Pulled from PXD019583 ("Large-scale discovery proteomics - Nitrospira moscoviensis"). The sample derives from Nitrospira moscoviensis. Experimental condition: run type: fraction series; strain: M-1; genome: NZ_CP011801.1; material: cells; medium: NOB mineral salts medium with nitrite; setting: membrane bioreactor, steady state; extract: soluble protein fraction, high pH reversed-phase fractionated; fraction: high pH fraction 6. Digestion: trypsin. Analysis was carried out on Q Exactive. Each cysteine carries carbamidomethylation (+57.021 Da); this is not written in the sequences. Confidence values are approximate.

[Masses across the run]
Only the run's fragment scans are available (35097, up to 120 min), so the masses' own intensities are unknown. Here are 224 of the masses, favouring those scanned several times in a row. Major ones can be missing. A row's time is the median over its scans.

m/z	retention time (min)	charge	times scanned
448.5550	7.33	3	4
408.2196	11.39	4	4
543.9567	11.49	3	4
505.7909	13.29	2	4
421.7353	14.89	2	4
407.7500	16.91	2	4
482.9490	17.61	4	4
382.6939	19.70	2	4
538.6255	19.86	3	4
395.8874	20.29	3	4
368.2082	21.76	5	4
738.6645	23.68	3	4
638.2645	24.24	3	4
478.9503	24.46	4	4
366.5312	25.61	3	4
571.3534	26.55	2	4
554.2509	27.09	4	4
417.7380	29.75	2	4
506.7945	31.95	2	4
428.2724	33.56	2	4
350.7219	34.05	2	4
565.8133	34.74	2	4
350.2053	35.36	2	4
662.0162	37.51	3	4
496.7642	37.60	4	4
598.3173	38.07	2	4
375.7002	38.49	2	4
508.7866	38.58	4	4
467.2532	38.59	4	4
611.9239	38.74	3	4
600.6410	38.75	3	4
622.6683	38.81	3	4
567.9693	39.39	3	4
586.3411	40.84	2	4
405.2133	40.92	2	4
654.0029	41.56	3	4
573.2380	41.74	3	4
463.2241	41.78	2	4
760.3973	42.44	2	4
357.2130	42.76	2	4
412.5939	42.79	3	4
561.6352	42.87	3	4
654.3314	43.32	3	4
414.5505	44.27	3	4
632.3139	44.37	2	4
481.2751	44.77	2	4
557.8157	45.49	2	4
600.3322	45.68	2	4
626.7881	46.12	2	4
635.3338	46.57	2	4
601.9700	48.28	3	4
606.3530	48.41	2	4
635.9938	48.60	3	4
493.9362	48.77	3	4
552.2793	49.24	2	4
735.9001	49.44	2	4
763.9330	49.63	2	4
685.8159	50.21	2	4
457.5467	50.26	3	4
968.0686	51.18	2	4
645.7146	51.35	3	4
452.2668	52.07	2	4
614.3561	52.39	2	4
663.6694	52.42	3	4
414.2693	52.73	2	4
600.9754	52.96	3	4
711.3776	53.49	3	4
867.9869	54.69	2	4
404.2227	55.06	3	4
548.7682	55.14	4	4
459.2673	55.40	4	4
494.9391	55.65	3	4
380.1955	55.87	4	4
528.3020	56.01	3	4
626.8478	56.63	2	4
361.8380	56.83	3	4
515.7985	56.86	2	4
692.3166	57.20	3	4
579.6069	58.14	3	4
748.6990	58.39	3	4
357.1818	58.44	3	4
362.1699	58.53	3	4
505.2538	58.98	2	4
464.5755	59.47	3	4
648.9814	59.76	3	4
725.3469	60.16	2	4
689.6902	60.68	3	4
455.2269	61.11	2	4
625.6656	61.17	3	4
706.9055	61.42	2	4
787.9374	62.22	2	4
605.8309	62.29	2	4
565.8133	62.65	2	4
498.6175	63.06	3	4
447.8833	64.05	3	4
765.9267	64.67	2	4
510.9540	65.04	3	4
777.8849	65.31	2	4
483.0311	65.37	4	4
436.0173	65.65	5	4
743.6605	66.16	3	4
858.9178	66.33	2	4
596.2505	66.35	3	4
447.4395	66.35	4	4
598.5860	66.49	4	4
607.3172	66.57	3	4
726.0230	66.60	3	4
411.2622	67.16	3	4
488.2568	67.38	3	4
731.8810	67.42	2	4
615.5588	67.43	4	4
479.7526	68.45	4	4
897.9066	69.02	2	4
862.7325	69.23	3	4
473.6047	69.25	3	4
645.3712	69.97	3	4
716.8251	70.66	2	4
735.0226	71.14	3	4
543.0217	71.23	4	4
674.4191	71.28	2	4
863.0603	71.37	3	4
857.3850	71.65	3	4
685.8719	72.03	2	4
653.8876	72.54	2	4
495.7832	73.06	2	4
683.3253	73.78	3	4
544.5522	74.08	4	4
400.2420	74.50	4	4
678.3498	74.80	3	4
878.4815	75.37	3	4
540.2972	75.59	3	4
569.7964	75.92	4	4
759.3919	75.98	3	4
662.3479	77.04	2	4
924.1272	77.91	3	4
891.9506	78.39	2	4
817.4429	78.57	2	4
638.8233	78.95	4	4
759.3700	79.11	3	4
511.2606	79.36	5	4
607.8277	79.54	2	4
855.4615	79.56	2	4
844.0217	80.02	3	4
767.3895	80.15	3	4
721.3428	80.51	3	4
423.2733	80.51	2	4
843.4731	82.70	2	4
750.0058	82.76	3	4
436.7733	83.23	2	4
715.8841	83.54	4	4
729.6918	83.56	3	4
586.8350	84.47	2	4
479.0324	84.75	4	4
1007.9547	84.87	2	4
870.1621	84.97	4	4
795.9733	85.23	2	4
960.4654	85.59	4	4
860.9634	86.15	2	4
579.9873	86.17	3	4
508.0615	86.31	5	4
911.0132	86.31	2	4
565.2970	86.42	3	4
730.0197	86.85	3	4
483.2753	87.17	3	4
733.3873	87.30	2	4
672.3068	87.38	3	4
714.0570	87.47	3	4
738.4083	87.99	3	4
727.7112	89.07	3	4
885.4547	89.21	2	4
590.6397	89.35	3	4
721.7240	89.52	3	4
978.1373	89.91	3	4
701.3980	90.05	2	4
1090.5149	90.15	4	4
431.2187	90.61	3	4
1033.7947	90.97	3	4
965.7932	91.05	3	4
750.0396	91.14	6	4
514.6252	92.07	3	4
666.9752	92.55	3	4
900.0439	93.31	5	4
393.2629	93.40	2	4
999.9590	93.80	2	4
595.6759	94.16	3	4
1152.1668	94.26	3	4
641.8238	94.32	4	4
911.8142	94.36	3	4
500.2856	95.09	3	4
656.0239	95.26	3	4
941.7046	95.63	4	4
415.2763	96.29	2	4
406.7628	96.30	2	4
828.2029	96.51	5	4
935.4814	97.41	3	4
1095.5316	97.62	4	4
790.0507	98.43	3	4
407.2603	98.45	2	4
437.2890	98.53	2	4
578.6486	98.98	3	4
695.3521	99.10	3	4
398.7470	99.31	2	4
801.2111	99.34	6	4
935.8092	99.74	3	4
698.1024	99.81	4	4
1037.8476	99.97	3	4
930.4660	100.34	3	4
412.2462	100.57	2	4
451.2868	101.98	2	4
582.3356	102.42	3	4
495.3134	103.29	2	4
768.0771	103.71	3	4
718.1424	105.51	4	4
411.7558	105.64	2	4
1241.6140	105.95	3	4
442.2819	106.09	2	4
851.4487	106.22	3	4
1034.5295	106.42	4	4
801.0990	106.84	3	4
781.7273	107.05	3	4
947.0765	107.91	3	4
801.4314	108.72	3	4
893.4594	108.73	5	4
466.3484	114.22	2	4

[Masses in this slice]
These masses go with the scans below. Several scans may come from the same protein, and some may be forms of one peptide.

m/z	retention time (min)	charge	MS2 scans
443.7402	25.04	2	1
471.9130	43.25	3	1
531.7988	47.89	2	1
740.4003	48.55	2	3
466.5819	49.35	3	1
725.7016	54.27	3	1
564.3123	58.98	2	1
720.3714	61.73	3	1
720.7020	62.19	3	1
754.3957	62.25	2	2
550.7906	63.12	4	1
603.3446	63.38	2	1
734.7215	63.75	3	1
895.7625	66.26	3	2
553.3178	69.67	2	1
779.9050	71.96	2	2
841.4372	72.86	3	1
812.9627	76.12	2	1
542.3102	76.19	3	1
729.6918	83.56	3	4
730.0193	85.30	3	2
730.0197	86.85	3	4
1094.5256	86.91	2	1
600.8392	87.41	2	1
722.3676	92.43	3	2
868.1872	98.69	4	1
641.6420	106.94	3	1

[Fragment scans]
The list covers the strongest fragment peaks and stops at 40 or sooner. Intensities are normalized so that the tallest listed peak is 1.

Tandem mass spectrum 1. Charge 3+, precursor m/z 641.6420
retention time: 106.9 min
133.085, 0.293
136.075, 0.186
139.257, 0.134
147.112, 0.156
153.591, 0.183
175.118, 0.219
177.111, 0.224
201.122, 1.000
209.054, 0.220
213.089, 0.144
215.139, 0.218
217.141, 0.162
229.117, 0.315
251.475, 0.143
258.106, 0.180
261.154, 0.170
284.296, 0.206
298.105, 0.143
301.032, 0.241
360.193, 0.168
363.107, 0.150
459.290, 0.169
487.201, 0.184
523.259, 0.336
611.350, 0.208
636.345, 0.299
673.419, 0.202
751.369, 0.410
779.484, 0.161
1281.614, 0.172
Fragment ions: y_1+ (175.118), y_3+ (360.193), y_4+ (523.259), y_5+ (636.345), y_6+ (751.369), b_2+ (229.117), b_4+ (487.201), a_2+ (201.122), internal QE (258.106), immonium Y (136.075)
Sequences that fit:
* DIEEMAQELIDLYANR (prob. 90%)

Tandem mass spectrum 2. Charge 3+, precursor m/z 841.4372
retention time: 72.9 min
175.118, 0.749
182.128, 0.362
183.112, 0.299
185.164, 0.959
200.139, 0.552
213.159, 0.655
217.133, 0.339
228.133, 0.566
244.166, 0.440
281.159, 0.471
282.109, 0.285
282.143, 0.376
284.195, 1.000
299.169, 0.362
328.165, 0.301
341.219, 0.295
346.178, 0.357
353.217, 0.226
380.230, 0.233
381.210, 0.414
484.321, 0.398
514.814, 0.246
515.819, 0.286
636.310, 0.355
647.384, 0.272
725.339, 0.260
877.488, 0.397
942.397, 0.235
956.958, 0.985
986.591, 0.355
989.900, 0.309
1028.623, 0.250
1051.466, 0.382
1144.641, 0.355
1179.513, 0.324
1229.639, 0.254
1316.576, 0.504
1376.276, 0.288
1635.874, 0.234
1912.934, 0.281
Fragment ions: y_1+ (175.118), y_5+ (636.310), y_8+ (1051.466), y_9+ (1179.513), y_10+ (1316.576), y_16+ (1912.934), y_16++ (956.958), b_2+ (228.133), b_3+ (299.169), b_3-H2O+ (281.159), b_3-NH3+ (282.143), b_4-H2O+ (380.230), b_4-NH3+ (381.210), b_16-H2O++ (877.488), a_2+ (200.139), internal VL-CO (185.164), internal VL (213.159), internal AVL (284.195)
Sequences that fit:
* QVAVLVPTTLLAHQHYDNFAER (prob. 90%)

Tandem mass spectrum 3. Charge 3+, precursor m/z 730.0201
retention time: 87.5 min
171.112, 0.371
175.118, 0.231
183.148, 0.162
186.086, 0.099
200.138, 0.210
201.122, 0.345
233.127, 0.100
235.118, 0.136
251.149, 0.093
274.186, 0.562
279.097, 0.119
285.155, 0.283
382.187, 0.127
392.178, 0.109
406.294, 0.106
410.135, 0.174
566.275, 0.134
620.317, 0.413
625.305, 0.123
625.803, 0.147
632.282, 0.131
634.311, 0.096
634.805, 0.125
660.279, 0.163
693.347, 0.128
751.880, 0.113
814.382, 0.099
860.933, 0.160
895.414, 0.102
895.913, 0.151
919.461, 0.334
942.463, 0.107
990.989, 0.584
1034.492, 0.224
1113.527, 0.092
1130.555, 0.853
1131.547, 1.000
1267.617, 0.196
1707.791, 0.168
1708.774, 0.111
Fragment ions: y_1+ (175.118), y_2+ (274.186), y_5+ (620.317), y_8+ (919.461), y_9+ (1034.492), y_10+ (1131.547), y_10++ (566.275), y_11++ (634.805), y_14++ (814.382), y_15++ (895.913), b_2+ (171.112), b_3+ (285.155), y_10-H2O+ (1113.527), y_11-H2O++ (625.803), internal AN (186.086), internal TV (201.122), internal HP (235.118), internal IH (251.149), internal YD (279.097), internal MIH (382.187), internal LYD (392.178), internal YDM (410.135)
Sequences that fit:
* VANLYDMIHPN(deam)ALDNMTVR (prob. 95%)

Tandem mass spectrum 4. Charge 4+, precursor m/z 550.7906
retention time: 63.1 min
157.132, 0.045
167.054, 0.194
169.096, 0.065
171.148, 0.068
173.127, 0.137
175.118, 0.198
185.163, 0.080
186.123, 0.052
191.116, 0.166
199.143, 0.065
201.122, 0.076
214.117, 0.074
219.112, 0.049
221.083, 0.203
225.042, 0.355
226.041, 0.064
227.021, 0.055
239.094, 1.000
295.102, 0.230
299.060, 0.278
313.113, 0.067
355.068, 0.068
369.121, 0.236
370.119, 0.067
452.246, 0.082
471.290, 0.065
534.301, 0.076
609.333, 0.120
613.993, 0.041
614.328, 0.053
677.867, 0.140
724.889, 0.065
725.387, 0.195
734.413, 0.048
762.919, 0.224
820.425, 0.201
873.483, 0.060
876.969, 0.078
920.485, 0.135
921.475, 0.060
Fragment ions: y_1+ (175.118), y_3++ (186.123), y_4+ (534.301), y_7+ (873.483), y_10++ (609.333), y_11++ (677.867), y_11+++ (452.246), y_12++ (734.413), y_13++ (762.919), y_14++ (820.425), y_15++ (876.969), y_16++ (920.485), y_16+++ (613.993), b_3+ (214.117), y_16+++ M+1 (614.328)
Sequences that fit:
* AAAFSLDGLHSTRPIEYPVR (prob. 99%)

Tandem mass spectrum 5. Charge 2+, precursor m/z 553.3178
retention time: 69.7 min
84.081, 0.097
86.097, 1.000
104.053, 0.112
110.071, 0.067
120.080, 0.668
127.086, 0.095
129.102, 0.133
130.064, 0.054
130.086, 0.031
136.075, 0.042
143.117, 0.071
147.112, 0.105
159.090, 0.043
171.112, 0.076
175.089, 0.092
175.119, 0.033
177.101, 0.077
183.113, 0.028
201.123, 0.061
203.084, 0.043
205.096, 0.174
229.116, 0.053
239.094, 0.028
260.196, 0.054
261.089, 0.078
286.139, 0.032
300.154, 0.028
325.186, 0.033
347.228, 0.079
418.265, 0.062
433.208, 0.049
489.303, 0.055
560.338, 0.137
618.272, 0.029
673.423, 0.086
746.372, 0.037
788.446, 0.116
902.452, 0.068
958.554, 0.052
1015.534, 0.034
Fragment ions: y_1+ (147.112), y_2+ (260.196), y_3+ (347.228), y_4+ (418.265), y_5+ (489.303), y_6+ (560.338), y_7+ (673.423), y_8+ (788.446), y_10+ (958.554), b_2+ (205.096), b_4+ (433.208), y_1-H2O+ (129.102), y_1-NH3+ (130.086), a_2+ (177.101), internal GL-CO (143.117), internal GL (171.112), internal SL-H2O (183.113), internal SL (201.123), internal LD (229.116), internal GLD (286.139), internal DIA (300.154), immonium K-NH3 (84.081), immonium L/I (86.097), immonium F (120.080)
Sequences that fit:
* FGLDIAAASLK (prob. 90%)

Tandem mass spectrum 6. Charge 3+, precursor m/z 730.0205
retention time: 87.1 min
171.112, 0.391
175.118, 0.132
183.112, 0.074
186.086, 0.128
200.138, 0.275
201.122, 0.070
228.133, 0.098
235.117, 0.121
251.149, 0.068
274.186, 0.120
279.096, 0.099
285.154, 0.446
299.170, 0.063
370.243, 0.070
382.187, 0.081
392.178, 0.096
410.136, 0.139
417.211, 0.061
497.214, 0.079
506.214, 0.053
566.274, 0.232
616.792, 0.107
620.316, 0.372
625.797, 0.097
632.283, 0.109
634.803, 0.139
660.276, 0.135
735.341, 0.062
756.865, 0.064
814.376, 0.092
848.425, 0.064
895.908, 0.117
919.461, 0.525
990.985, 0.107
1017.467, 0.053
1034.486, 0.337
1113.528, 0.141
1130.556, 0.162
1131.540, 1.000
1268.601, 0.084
The same precursor as scan 3 and at about the same time. Recurring here: that scan's y_5+, y_8+, y_9+, y_10+, y_10++, y_11++, y_14++ and y_15++.
Fragment ions: y_1+ (175.118), y_2+ (274.186), y_5+ (620.316), y_6+ (735.341), y_7+ (848.425), y_8+ (919.461), y_9+ (1034.486), y_10+ (1131.540), y_10++ (566.274), y_11+ (1268.601), y_11++ (634.803), y_13++ (756.865), y_14++ (814.376), y_15++ (895.908), b_2+ (171.112), b_3+ (285.154), y_9-NH3+ (1017.467), y_10-H2O+ (1113.528), y_11-H2O++ (625.797), internal TV-H2O (183.112), internal AN (186.086), internal NL-CO (200.138), internal TV (201.122), internal NL (228.133), internal HP (235.117), internal IH (251.149), internal YD (279.096), internal ANL (299.170), internal MIH (382.187), internal LYD (392.178), internal YDM (410.136), internal DMIH (497.214)
Sequences that fit:
* VANLYDMIHPN(deam)ALDNMTVR (prob. 99%)

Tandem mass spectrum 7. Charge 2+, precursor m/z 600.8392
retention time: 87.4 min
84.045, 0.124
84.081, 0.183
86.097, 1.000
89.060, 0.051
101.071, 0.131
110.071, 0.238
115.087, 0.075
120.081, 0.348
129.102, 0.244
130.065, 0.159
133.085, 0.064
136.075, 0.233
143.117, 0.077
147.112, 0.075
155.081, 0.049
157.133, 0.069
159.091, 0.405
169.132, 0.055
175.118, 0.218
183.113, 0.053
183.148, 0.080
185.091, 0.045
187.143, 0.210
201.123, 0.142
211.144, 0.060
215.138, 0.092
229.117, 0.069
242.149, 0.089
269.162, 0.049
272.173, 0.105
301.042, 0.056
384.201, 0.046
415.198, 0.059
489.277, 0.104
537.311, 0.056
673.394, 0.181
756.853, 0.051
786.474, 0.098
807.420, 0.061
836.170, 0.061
Fragment ions: y_1+ (175.118), y_5+ (489.277), y_7+ (673.394), y_8+ (786.474), b_2+ (229.117), b_3+ (415.198), a_2+ (201.123), internal ALG (242.149), immonium L/I (86.097), immonium W (159.091)
Sequences that fit:
* DLWIALGSVAR (prob. 99%)

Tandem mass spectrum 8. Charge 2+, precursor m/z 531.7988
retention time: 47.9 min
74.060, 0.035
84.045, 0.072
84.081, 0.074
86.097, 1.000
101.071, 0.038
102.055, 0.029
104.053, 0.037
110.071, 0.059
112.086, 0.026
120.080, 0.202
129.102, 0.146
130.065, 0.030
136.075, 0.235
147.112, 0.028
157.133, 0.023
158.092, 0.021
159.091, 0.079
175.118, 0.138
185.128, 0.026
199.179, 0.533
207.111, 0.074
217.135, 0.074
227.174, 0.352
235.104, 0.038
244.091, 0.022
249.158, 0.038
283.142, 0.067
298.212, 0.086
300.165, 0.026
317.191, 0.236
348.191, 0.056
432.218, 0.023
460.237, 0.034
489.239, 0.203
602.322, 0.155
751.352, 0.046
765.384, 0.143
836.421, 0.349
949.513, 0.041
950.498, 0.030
Fragment ions: y_1+ (175.118), y_3+ (317.191), y_4+ (432.218), y_5+ (489.239), y_6+ (602.322), y_7+ (765.384), y_8+ (836.421), y_9+ (949.513), b_2+ (227.174), b_3+ (298.212), y_1-NH3+ (158.092), y_3-NH3+ (300.165), a_2+ (199.179), internal LA-CO (157.133), internal LA (185.128), internal AY-CO (207.111), internal AY (235.104), internal GDA (244.091), internal LAY (348.191), immonium L/I (86.097), immonium R-NH3 (112.086), immonium Y (136.075)
Sequences that fit:
* ILAYLGDAAR (prob. 99%)

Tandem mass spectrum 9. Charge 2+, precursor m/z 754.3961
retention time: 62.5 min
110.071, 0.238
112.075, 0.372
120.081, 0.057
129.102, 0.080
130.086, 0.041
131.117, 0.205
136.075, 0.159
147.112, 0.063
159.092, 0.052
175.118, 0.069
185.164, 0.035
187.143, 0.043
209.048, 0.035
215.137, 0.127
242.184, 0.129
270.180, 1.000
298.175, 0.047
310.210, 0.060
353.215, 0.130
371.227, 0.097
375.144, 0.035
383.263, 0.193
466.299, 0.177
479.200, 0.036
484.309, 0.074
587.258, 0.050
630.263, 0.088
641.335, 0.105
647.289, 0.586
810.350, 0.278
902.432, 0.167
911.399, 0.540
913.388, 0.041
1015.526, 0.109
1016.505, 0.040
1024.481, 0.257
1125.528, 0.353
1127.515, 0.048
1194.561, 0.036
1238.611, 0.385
Fragment ions: y_1+ (175.118), y_4+ (479.200), y_6+ (647.289), y_7+ (810.350), y_8+ (911.399), y_9+ (1024.481), y_10+ (1125.528), y_11+ (1238.611), b_2+ (270.180), b_3+ (383.263), b_4+ (484.309), y_3-NH3+ (375.144), y_6-NH3+ (630.263), b_4-H2O+ (466.299), a_2+ (242.184), internal LT-CO (187.143), internal LT (215.137), internal K(fo)LT-H2O (353.215), internal K(fo)LT (371.227), immonium Y (136.075)
Sequences that fit:
* IK(fo)LTLTYPASCGR (prob. 85%)
* (fo)-IKLTLTYPASCGR (prob. 5%)
The site of the modification is ambiguous.

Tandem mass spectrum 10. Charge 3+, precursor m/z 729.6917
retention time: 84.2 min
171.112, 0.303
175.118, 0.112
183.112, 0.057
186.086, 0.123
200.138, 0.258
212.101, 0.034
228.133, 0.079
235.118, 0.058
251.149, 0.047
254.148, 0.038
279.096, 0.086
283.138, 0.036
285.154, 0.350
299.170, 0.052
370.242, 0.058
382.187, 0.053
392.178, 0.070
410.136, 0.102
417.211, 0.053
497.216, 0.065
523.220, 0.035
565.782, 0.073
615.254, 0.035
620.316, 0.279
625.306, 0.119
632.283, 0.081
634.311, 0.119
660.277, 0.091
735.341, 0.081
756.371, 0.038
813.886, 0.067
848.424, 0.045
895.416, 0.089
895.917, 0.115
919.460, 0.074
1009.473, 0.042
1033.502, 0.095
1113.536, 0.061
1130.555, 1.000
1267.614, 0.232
Compared with scan 3, the neutral mass is about 0.99 Da lighter. The peaks in common include scan 3's b_2+, b_3+, y_1+, y_5+ and y_8+. Moved by the same mass, divided by the ion's charge: that scan's y_9+ to 1033.502, y_10+ to 1130.555, y_10++ to 565.782, y_11++ to 634.311, y_14++ to 813.886.
Fragment ions: y_1+ (175.118), y_5+ (620.316), y_6+ (735.341), y_7+ (848.424), y_8+ (919.460), y_9+ (1033.502), y_10+ (1130.555), y_10++ (565.782), y_11+ (1267.614), y_11++ (634.311), y_13++ (756.371), y_14++ (813.886), y_15++ (895.416), b_2+ (171.112), b_3+ (285.154), y_10-NH3+ (1113.536), y_11-H2O++ (625.306), internal AN (186.086), internal NL-CO (200.138), internal PN (212.101), internal NL (228.133), internal HP (235.118), internal IH (251.149), internal YD (279.096), internal PNA (283.138), internal ANL (299.170), internal MIH (382.187), internal LYD (392.178), internal YDM (410.136), internal DMIH (497.216), internal LYDM (523.220), y_15++ M+1 (895.917)
Sequences that fit:
* VANLYDMIHPNALDNMTVR (prob. 99%)

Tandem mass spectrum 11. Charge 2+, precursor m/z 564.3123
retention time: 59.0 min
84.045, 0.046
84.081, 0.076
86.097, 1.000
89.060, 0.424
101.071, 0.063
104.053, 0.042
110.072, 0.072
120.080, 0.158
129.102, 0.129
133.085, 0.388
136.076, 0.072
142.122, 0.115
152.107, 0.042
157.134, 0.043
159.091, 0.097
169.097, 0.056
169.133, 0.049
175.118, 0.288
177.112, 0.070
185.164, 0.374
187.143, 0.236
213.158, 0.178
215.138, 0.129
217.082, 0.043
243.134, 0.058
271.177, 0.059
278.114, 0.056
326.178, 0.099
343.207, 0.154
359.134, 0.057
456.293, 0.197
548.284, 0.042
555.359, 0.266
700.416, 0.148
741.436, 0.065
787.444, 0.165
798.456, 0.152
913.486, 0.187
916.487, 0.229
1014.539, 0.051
Fragment ions: y_1+ (175.118), y_3+ (343.207), y_4+ (456.293), y_5+ (555.359), y_6+ (741.436), y_7+ (798.456), y_8+ (913.486), y_9+ (1014.539), b_2+ (215.138), y_3-NH3+ (326.178), a_2+ (187.143), internal PA (169.097), internal VL-CO (185.164), internal VL (213.158), internal TD (217.082), internal DGW (359.134), immonium L/I (86.097), immonium W (159.091)
Sequences that fit:
* LTDGWVLPAR (prob. 99%)

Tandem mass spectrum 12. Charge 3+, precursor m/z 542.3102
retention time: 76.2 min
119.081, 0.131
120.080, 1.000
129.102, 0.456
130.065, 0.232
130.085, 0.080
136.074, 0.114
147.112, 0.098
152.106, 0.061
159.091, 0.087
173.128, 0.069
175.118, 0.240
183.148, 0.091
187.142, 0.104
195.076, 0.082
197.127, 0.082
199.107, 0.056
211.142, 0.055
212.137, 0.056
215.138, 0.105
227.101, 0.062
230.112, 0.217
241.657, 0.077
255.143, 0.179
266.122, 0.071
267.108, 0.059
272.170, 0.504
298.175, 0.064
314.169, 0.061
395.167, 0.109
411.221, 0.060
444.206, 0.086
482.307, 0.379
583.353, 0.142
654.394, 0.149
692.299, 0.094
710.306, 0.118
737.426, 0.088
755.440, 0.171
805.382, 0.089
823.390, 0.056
Fragment ions: y_1+ (175.118), y_2+ (272.170), y_4+ (482.307), y_4++ (241.657), y_5+ (583.353), y_6+ (654.394), y_7+ (755.440), b_2+ (230.112), b_4+ (444.206), y_2-NH3+ (255.143), y_7-H2O+ (737.426), internal VDV (314.169)
Sequences that fit:
* TQVDVLTLTATPIPR (prob. 99%)

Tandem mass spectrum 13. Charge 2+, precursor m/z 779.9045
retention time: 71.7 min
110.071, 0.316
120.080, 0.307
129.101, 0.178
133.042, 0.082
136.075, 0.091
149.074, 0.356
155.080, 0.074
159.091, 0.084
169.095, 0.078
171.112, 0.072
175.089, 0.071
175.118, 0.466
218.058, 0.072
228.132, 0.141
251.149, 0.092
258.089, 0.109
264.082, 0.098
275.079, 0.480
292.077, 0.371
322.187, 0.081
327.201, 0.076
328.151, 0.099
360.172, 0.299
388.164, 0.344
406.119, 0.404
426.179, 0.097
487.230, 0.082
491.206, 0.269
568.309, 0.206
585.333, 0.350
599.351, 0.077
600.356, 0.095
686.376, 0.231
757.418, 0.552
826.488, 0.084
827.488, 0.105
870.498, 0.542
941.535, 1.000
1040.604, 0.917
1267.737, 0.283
Fragment ions: y_1+ (175.118), y_5+ (585.333), y_6+ (686.376), y_7+ (757.418), y_8+ (870.498), y_9+ (941.535), y_10+ (1040.604), y_13+ (1267.737), b_2+ (292.077), b_4+ (406.119), y_5-NH3+ (568.309), a_2+ (264.082), internal PA (169.095), internal GI (171.112), internal CG (218.058), internal GGI (228.132), internal CGG (275.079), internal GGIV (327.201), internal CGGI (388.164), immonium C(cam) (133.042)
Sequences that fit:
* MCGGIVALATPALER (prob. 99%)

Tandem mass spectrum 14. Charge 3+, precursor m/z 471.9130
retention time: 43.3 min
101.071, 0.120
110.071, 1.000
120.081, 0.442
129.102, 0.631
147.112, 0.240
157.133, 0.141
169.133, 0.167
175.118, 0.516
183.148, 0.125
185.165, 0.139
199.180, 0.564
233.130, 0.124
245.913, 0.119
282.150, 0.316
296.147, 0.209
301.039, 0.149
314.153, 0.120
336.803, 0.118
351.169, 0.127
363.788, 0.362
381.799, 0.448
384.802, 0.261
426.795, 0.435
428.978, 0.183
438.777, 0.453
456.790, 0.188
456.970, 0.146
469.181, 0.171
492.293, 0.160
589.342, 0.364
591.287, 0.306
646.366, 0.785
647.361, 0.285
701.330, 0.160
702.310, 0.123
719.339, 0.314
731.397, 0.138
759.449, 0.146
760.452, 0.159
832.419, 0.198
Fragment ions: y_1+ (175.118), y_4+ (492.293), y_5+ (589.342), y_6+ (646.366), y_7+ (759.449), b_5-CH4SO+ (591.287), a_2+ (233.130), immonium Q (101.071), immonium H (110.071), immonium F (120.081)
Sequences that fit:
* M(ox)LEQHIGPAVFR (prob. 90%)

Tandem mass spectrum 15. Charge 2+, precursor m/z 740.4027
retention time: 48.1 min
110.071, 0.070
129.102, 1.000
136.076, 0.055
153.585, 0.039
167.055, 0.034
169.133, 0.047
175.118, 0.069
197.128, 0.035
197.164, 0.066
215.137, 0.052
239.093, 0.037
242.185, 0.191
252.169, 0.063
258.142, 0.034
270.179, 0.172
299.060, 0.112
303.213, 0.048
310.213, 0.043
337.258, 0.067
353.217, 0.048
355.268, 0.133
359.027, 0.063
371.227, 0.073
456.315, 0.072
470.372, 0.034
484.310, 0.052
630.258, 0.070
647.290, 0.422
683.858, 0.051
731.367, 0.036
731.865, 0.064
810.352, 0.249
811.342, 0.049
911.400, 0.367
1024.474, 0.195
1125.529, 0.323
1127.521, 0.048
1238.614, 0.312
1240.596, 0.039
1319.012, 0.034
Against scan 9, this peptide measures about 27.99 Da lighter. Shared peaks include that scan's y_1+, y_6+, y_7+, y_8+, y_9+, y_10+ and y_11+. Moved by the same mass: scan 9's b_3+ to 355.268, b_4+ to 456.315.
Fragment ions: y_1+ (175.118), y_6+ (647.290), y_7+ (810.352), y_8+ (911.400), y_9+ (1024.474), y_10+ (1125.529), y_11+ (1238.614), y_12++ (683.858), b_2+ (242.185), b_3+ (355.268), b_4+ (456.315), y_6-NH3+ (630.258), b_3-H2O+ (337.258), internal LT-H2O (197.128), internal LT (215.137), immonium Y (136.076)
Sequences that fit:
* IKLTLTYPASCGR (prob. 99%)

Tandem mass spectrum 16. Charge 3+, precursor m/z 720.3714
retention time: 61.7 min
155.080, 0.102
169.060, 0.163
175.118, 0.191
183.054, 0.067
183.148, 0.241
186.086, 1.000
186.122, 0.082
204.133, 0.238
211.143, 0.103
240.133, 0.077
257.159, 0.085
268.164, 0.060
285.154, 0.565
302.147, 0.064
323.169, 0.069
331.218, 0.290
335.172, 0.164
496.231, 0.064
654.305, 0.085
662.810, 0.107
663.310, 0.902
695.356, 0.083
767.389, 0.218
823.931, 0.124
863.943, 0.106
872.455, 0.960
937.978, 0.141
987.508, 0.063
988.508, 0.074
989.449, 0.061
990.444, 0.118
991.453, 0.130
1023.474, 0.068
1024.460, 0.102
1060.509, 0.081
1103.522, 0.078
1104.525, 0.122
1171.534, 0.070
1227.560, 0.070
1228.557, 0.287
Fragment ions: y_1+ (175.118), y_2+ (331.218), y_13++ (695.356), y_15++ (767.389), y_16++ (823.931), y_17++ (872.455), y_18++ (937.978), y_19++ (987.508), b_2+ (186.086), b_3+ (285.154), y_9-NH3+ (1060.509), y_17-NH3++ (863.943), b_2-NH3+ (169.060), a_3+ (257.159), internal PL-CO (183.148), internal PL (211.143), internal PLG (268.164)
Sequences that fit:
* ANVMPLGSGALAGSNYPIDRR (prob. 90%)

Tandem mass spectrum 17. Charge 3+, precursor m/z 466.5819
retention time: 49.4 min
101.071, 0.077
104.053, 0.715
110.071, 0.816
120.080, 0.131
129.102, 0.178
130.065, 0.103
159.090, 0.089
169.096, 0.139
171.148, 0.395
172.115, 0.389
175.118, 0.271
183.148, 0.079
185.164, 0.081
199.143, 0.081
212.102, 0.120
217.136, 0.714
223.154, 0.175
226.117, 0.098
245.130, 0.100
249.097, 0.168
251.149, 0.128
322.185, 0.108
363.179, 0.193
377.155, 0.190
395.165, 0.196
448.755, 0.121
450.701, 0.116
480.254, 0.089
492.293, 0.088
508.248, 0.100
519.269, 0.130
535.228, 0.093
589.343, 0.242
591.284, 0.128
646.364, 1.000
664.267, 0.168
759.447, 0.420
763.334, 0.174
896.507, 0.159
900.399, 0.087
Compared with scan 14, this peptide measures about 15.99 Da lighter. Shared peaks include scan 14's y_1+, y_4+, y_5+, y_6+ and y_7+.
Fragment ions: y_1+ (175.118), y_2+ (322.185), y_4+ (492.293), y_5+ (589.343), y_6+ (646.364), y_7+ (759.447), y_8+ (896.507), y_8++ (448.755), b_2+ (245.130), a_2+ (217.136), internal PA (169.096), internal HI-CO (223.154), internal GPA (226.117), internal HI (251.149), internal EQH-H2O (377.155), internal EQH (395.165), internal LEQH (508.248), immonium Q (101.071), immonium M (104.053), immonium H (110.071), immonium F (120.080)
Sequences that fit:
* MLEQHIGPAVFR (prob. 99%)
Likely interfering peptide: VVPNKFPALHVEGDMGR (4+, m/z 467.25): b_2+ (199.143), y_3+ (363.179), y_5+ (535.228), y_6+ (664.267), y_7+ (763.334), y_8+ (900.399)

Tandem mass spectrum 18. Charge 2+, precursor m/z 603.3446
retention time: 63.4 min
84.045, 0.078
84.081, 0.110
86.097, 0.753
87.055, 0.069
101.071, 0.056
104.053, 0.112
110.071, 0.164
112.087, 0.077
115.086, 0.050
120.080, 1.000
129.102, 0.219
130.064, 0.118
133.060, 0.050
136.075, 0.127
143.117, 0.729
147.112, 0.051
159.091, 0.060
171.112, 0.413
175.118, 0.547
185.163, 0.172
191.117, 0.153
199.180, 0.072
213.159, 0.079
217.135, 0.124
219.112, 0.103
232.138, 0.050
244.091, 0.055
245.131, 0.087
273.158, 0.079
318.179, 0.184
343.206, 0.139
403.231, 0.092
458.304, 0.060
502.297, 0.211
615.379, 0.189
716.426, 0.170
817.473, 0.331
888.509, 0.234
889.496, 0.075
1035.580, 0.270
Fragment ions: y_1+ (175.118), y_3+ (403.231), y_4+ (502.297), y_5+ (615.379), y_6+ (716.426), y_7+ (817.473), y_8+ (888.509), y_9+ (1035.580), b_2+ (171.112), b_3+ (318.179), a_2+ (143.117), internal LV-CO (185.163), internal FA-CO (191.117), internal LV (213.159), internal FA (219.112), immonium L/I (86.097), immonium R-NH3 (112.087), immonium F (120.080)
Sequences that fit:
* AVFATTLVIDR (prob. 99%)

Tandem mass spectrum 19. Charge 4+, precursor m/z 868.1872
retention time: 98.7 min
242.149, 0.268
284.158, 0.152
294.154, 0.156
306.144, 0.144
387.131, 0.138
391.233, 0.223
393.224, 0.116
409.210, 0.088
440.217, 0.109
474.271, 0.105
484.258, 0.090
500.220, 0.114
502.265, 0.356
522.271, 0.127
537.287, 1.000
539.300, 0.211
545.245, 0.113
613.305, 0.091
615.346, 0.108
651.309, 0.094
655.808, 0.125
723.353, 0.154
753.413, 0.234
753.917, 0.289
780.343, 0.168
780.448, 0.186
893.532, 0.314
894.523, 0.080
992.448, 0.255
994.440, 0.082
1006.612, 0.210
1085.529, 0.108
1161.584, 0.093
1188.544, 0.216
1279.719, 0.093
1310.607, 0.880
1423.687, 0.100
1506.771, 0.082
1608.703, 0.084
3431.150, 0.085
Fragment ions: y_4+ (537.287), y_6+ (723.353), y_11+ (1310.607), y_11++ (655.808), y_12+ (1423.687), b_3+ (294.154), b_4+ (393.224), b_5+ (522.271), b_6+ (651.309), b_7+ (780.343), b_10++ (545.245), b_11+ (1188.544), internal LQ (242.149), internal PVS (284.158), internal SAF (306.144), internal PDPV (409.210), internal PVSAF (502.265), internal PVSAFI (615.346)
Sequences that fit:
* GHVVEEEPDPVLQLPVSAFIPEDFVADPHQR isolated at M+3 (prob. 90%)

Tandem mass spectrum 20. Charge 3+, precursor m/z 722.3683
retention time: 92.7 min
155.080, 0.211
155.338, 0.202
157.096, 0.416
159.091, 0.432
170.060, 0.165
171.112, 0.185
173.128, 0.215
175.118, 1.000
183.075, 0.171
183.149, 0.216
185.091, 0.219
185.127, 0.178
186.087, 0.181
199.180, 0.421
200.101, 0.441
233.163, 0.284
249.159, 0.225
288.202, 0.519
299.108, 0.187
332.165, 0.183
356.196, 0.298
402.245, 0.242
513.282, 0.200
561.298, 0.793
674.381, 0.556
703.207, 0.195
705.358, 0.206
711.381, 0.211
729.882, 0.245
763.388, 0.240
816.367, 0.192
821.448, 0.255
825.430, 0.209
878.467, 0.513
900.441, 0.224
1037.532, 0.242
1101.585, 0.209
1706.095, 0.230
Fragment ions: y_1+ (175.118), y_2+ (288.202), y_5+ (561.298), y_6+ (674.381), y_7+ (821.448), y_8+ (878.467), b_2+ (185.091), a_2+ (157.096), internal YVLH (513.282)
Sequences that fit:
* SPFYVLHGDLSAGFLSGELR (prob. 90%)

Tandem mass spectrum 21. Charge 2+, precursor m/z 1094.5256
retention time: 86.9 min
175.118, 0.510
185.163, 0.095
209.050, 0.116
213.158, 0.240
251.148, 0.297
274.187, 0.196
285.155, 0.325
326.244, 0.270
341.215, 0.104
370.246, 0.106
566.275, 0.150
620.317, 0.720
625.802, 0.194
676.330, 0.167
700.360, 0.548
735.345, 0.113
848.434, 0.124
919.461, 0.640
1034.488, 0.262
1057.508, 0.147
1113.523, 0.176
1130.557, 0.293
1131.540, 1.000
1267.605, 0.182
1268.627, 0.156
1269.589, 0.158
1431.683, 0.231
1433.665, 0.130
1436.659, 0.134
Same neutral mass as scan 3, in a different charge state. The peaks in common include that scan's b_3+, y_1+, y_2+, y_5+, y_8+, y_9+, y_10+ and y_10++.
Fragment ions: y_1+ (175.118), y_2+ (274.187), y_5+ (620.317), y_6+ (735.345), y_7+ (848.434), y_8+ (919.461), y_9+ (1034.488), y_10+ (1131.540), y_10++ (566.275), b_3+ (285.155), b_6+ (676.330), b_9+ (1057.508), b_11+ (1269.589), y_10-H2O+ (1113.523), y_11-H2O++ (625.802), internal IH (251.148)
Sequences that fit:
* VANLYDMIHPN(deam)ALDNMTVR (prob. 99%)

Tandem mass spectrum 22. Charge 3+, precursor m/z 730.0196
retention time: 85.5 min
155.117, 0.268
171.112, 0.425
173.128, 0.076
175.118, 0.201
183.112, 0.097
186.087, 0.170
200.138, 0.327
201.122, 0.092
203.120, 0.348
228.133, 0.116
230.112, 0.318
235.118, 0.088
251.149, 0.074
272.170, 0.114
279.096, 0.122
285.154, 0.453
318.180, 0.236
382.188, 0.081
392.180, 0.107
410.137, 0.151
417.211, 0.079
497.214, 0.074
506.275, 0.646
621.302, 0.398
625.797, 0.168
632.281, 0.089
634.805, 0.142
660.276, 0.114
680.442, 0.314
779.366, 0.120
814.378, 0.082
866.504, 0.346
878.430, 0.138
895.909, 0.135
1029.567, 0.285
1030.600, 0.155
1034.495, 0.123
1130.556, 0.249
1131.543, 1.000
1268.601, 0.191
Same neutral mass as scan 21, in a different charge state. A modification may sit on another residue here, which would move the fragments between the two sites. The peaks in common include that scan's b_3+, y_1+, y_9+ and y_10+.
Fragment ions: y_1+ (175.118), y_4+ (506.275), y_5+ (621.302), y_9+ (1034.495), y_10+ (1131.543), y_14++ (814.378), y_15++ (895.909), b_2+ (171.112), b_3+ (285.154), b_11+ (1268.601), b_11++ (634.805), b_11-H2O++ (625.797), internal TV-CO (173.128), internal TV-H2O (183.112), internal AN (186.087), internal NL-CO (200.138), internal TV (201.122), internal NL (228.133), internal HP (235.118), internal IH (251.149), internal YD (279.096), internal MIH (382.188), internal LYD (392.180), internal YDM (410.137), internal DMIH (497.214)
Sequences that fit:
* VANLYDMIHPNALDN(deam)MTVR (prob. 98%)

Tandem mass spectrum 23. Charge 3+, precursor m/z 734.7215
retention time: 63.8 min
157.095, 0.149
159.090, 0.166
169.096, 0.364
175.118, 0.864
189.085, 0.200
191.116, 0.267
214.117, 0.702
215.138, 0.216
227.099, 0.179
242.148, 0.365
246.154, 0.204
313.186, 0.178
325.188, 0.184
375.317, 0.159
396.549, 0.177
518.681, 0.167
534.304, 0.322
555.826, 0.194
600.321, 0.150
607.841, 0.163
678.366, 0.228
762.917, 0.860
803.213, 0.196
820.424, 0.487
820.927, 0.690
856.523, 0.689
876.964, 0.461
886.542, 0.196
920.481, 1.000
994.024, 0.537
Fragment ions: y_1+ (175.118), y_4+ (534.304), y_13++ (762.917), y_14++ (820.424), y_15++ (876.964), y_16++ (920.481), y_17++ (994.024), b_3+ (214.117), y_10-H2O++ (600.321), internal ST (189.085), y_14++ M+1 (820.927)
Sequences that fit:
* AAAFSLDGLHSTRPIEYPVR isolated at M+2 (prob. 90%)

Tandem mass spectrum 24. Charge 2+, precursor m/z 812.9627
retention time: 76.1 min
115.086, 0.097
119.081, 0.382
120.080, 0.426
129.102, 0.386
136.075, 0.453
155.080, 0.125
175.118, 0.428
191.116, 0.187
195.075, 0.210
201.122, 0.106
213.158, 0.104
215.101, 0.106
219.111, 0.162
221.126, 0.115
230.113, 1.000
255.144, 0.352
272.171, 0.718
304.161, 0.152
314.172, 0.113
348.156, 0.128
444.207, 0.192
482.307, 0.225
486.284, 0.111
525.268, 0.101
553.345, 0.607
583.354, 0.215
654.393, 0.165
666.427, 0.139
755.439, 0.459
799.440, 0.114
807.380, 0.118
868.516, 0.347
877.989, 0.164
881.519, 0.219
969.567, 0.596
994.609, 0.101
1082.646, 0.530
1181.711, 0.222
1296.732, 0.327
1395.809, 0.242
The same neutral mass as scan 12, at another charge and at about the same time. The peaks in common include that scan's b_2+, b_4+, y_1+, y_2+, y_4+, y_5+, y_6+ and y_7+.
Fragment ions: y_1+ (175.118), y_2+ (272.171), y_4+ (482.307), y_5+ (583.354), y_6+ (654.393), y_7+ (755.439), y_8+ (868.516), y_9+ (969.567), y_10+ (1082.646), y_11+ (1181.711), y_13+ (1395.809), b_2+ (230.113), b_4+ (444.207), y_2-NH3+ (255.144), b_5-H2O+ (525.268), internal VL (213.158), internal VD (215.101), internal VDV (314.172)
Sequences that fit:
* TQVDVLTLTATPIPR (prob. 99%)

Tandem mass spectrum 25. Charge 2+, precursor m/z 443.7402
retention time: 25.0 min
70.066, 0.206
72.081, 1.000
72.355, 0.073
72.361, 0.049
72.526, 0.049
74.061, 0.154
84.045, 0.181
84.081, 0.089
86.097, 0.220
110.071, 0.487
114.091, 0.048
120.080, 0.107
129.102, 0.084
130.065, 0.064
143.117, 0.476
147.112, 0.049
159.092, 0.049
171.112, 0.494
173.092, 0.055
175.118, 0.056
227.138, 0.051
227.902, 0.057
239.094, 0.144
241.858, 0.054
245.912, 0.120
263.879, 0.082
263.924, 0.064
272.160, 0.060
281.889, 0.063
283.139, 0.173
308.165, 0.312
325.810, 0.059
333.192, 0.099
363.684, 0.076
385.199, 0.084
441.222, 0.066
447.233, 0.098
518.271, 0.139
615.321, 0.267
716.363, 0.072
Fragment ions: y_1+ (147.112), y_2+ (333.192), y_3+ (447.233), y_4+ (518.271), y_5+ (615.321), y_5++ (308.165), y_6+ (716.363), b_2+ (171.112), b_3+ (272.160), y_1-H2O+ (129.102), y_7-H2O++ (385.199), a_2+ (143.117), internal AT (173.092), internal PAN (283.139), immonium P (70.066), immonium V (72.081), immonium T (74.061), immonium K-NH3 (84.081), immonium W (159.092)
Sequences that fit:
* VATPANWK (prob. 99%)

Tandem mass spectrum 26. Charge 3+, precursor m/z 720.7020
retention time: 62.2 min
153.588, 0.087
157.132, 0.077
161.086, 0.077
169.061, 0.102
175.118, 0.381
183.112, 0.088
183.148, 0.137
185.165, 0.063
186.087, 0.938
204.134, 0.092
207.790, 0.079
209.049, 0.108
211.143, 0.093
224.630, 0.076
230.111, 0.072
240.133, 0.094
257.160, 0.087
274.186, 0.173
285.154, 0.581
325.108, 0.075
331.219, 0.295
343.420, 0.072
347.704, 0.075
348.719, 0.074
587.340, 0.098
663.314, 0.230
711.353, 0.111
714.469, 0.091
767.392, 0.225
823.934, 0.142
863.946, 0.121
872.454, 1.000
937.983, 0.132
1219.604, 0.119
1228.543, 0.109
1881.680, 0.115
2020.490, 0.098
Fragment ions: y_1+ (175.118), y_2+ (331.219), y_15++ (767.392), y_16++ (823.934), y_17++ (872.454), y_18++ (937.983), b_2+ (186.087), b_3+ (285.154), y_17-NH3++ (863.946), b_2-NH3+ (169.061), a_3+ (257.160), internal PL-CO (183.148), internal PL (211.143)
Sequences that fit:
* ANVMPLGSGALAGSNYPIDRR isolated at M+1 (prob. 90%)

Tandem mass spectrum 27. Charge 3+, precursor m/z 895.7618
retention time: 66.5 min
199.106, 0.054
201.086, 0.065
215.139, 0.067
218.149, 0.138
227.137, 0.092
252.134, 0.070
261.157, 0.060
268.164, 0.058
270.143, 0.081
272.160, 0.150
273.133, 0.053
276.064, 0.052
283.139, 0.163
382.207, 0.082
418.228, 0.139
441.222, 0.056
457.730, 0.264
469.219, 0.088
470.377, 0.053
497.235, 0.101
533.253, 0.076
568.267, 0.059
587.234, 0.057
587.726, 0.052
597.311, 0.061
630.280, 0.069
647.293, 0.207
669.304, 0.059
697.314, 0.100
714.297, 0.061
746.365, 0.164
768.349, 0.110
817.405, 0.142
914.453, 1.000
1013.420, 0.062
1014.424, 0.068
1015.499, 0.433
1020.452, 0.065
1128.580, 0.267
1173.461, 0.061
Fragment ions: y_2+ (218.149), y_4+ (418.228), y_5+ (533.253), y_6+ (647.293), y_7+ (746.365), y_8+ (817.405), y_9+ (914.453), y_9++ (457.730), y_10+ (1015.499), y_11+ (1128.580), b_3+ (272.160), b_13-NH3++ (714.297), internal TP (199.106), internal AE (201.086), internal IT (215.139), internal ATP-H2O (252.134), internal PAV (268.164), internal ATP (270.143), internal DC (276.064), internal PAN (283.139), internal PAVN (382.207), internal PANW (469.219), internal PAVND (497.235), internal PAVNDA (568.267), internal PANWK (597.311)
Sequences that fit:
* VATPANWKDGEDCIITPAVNDAEAK (prob. 90%)

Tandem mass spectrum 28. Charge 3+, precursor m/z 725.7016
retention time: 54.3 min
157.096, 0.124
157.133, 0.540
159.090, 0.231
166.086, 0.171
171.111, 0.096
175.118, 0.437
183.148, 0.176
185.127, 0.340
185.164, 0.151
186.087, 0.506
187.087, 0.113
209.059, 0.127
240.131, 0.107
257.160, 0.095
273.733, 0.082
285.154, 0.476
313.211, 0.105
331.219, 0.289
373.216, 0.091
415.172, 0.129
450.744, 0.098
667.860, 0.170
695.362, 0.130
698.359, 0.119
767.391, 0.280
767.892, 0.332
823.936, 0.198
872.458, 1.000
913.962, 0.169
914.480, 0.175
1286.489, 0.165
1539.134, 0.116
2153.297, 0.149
Compared with scan 16, the neutral mass is about 15.99 Da heavier. Recurring here: that scan's b_2+, b_3+, y_1+, y_2+, y_13++, y_15++, y_16++ and y_17++.
Fragment ions: y_1+ (175.118), y_2+ (331.219), y_13++ (695.362), y_15++ (767.391), y_16++ (823.936), y_17++ (872.458), b_2+ (186.087), b_3+ (285.154), y_2-H2O+ (313.211), a_3+ (257.160), internal AL-CO (157.133), internal LG (171.111), internal AL (185.127), y_15++ M+1 (767.892)
Sequences that fit:
* ANVM(ox)PLGSGALAGSNYPIDRR (prob. 90%)

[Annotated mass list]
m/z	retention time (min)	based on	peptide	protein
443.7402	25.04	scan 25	VATPANWK	bcp3
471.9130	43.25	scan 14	M(ox)LEQHIGPAVFR	Aminopeptidase (A0A0K2G701)
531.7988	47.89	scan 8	ILAYLGDAAR	Aminopeptidase (A0A0K2G701)
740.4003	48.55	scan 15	IKLTLTYPASCGR	bcp3
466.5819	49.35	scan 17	MLEQHIGPAVFR	Aminopeptidase (A0A0K2G701)
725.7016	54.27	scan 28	ANVM(ox)PLGSGALAGSNYPIDRR	argH
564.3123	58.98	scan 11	LTDGWVLPAR	mfd
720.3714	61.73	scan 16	ANVMPLGSGALAGSNYPIDRR	argH
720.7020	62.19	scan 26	ANVMPLGSGALAGSNYPIDRR isolated at M+1	argH
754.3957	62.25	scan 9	IK(fo)LTLTYPASCGR (site uncertain)	bcp3
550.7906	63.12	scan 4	AAAFSLDGLHSTRPIEYPVR	Aminopeptidase (A0A0K2G701)
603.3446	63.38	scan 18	AVFATTLVIDR	Aminopeptidase (A0A0K2G701)
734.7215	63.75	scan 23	AAAFSLDGLHSTRPIEYPVR isolated at M+2	Aminopeptidase (A0A0K2G701)
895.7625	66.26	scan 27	VATPANWKDGEDCIITPAVNDAEAK	bcp3
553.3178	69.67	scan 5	FGLDIAAASLK	Aminopeptidase (A0A0K2G701)
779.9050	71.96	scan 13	MCGGIVALATPALER	Aminopeptidase (A0A0K2G701)
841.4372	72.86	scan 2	QVAVLVPTTLLAHQHYDNFAER	mfd
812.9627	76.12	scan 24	TQVDVLTLTATPIPR	mfd
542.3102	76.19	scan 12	TQVDVLTLTATPIPR	mfd
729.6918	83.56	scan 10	VANLYDMIHPNALDNMTVR	bcp3
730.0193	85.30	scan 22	VANLYDMIHPNALDN(deam)MTVR	bcp3
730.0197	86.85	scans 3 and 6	VANLYDMIHPN(deam)ALDNMTVR	bcp3
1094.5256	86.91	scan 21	VANLYDMIHPN(deam)ALDNMTVR	bcp3
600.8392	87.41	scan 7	DLWIALGSVAR	Aminopeptidase (A0A0K2G701)
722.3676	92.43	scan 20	SPFYVLHGDLSAGFLSGELR	mfd
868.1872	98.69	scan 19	GHVVEEEPDPVLQLPVSAFIPEDFVADPHQR isolated at M+3	mfd
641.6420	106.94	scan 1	DIEEMAQELIDLYANR	mfd

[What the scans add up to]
- Scans 1, 2, 11, 12, 19, 20 and 24: 6 peptides of Transcription-repair-coupling factor (mfd, A0A0K2GJ73). These scans cover residues 226-235, 427-446, 563-578, 654-675, 750-764 and 991-1021 of its 1155 residues.
- Scans 3, 6, 9, 10, 15, 21, 22, 25 and 27: 4 peptides of Peroxiredoxin (bcp3, A0A0K2GCR5). These scans cover residues 104-122, 133-145 and 165-189 of its 211 residues.
- Scans 4, 5, 7, 8, 13, 14, 17, 18 and 23: 7 peptides of Aminopeptidase (NITMOv2_0271, A0A0K2G701). These scans cover residues 202-212, 281-291, 405-424, 447-458, 477-487, 743-752 and 842-856 of its 901 residues.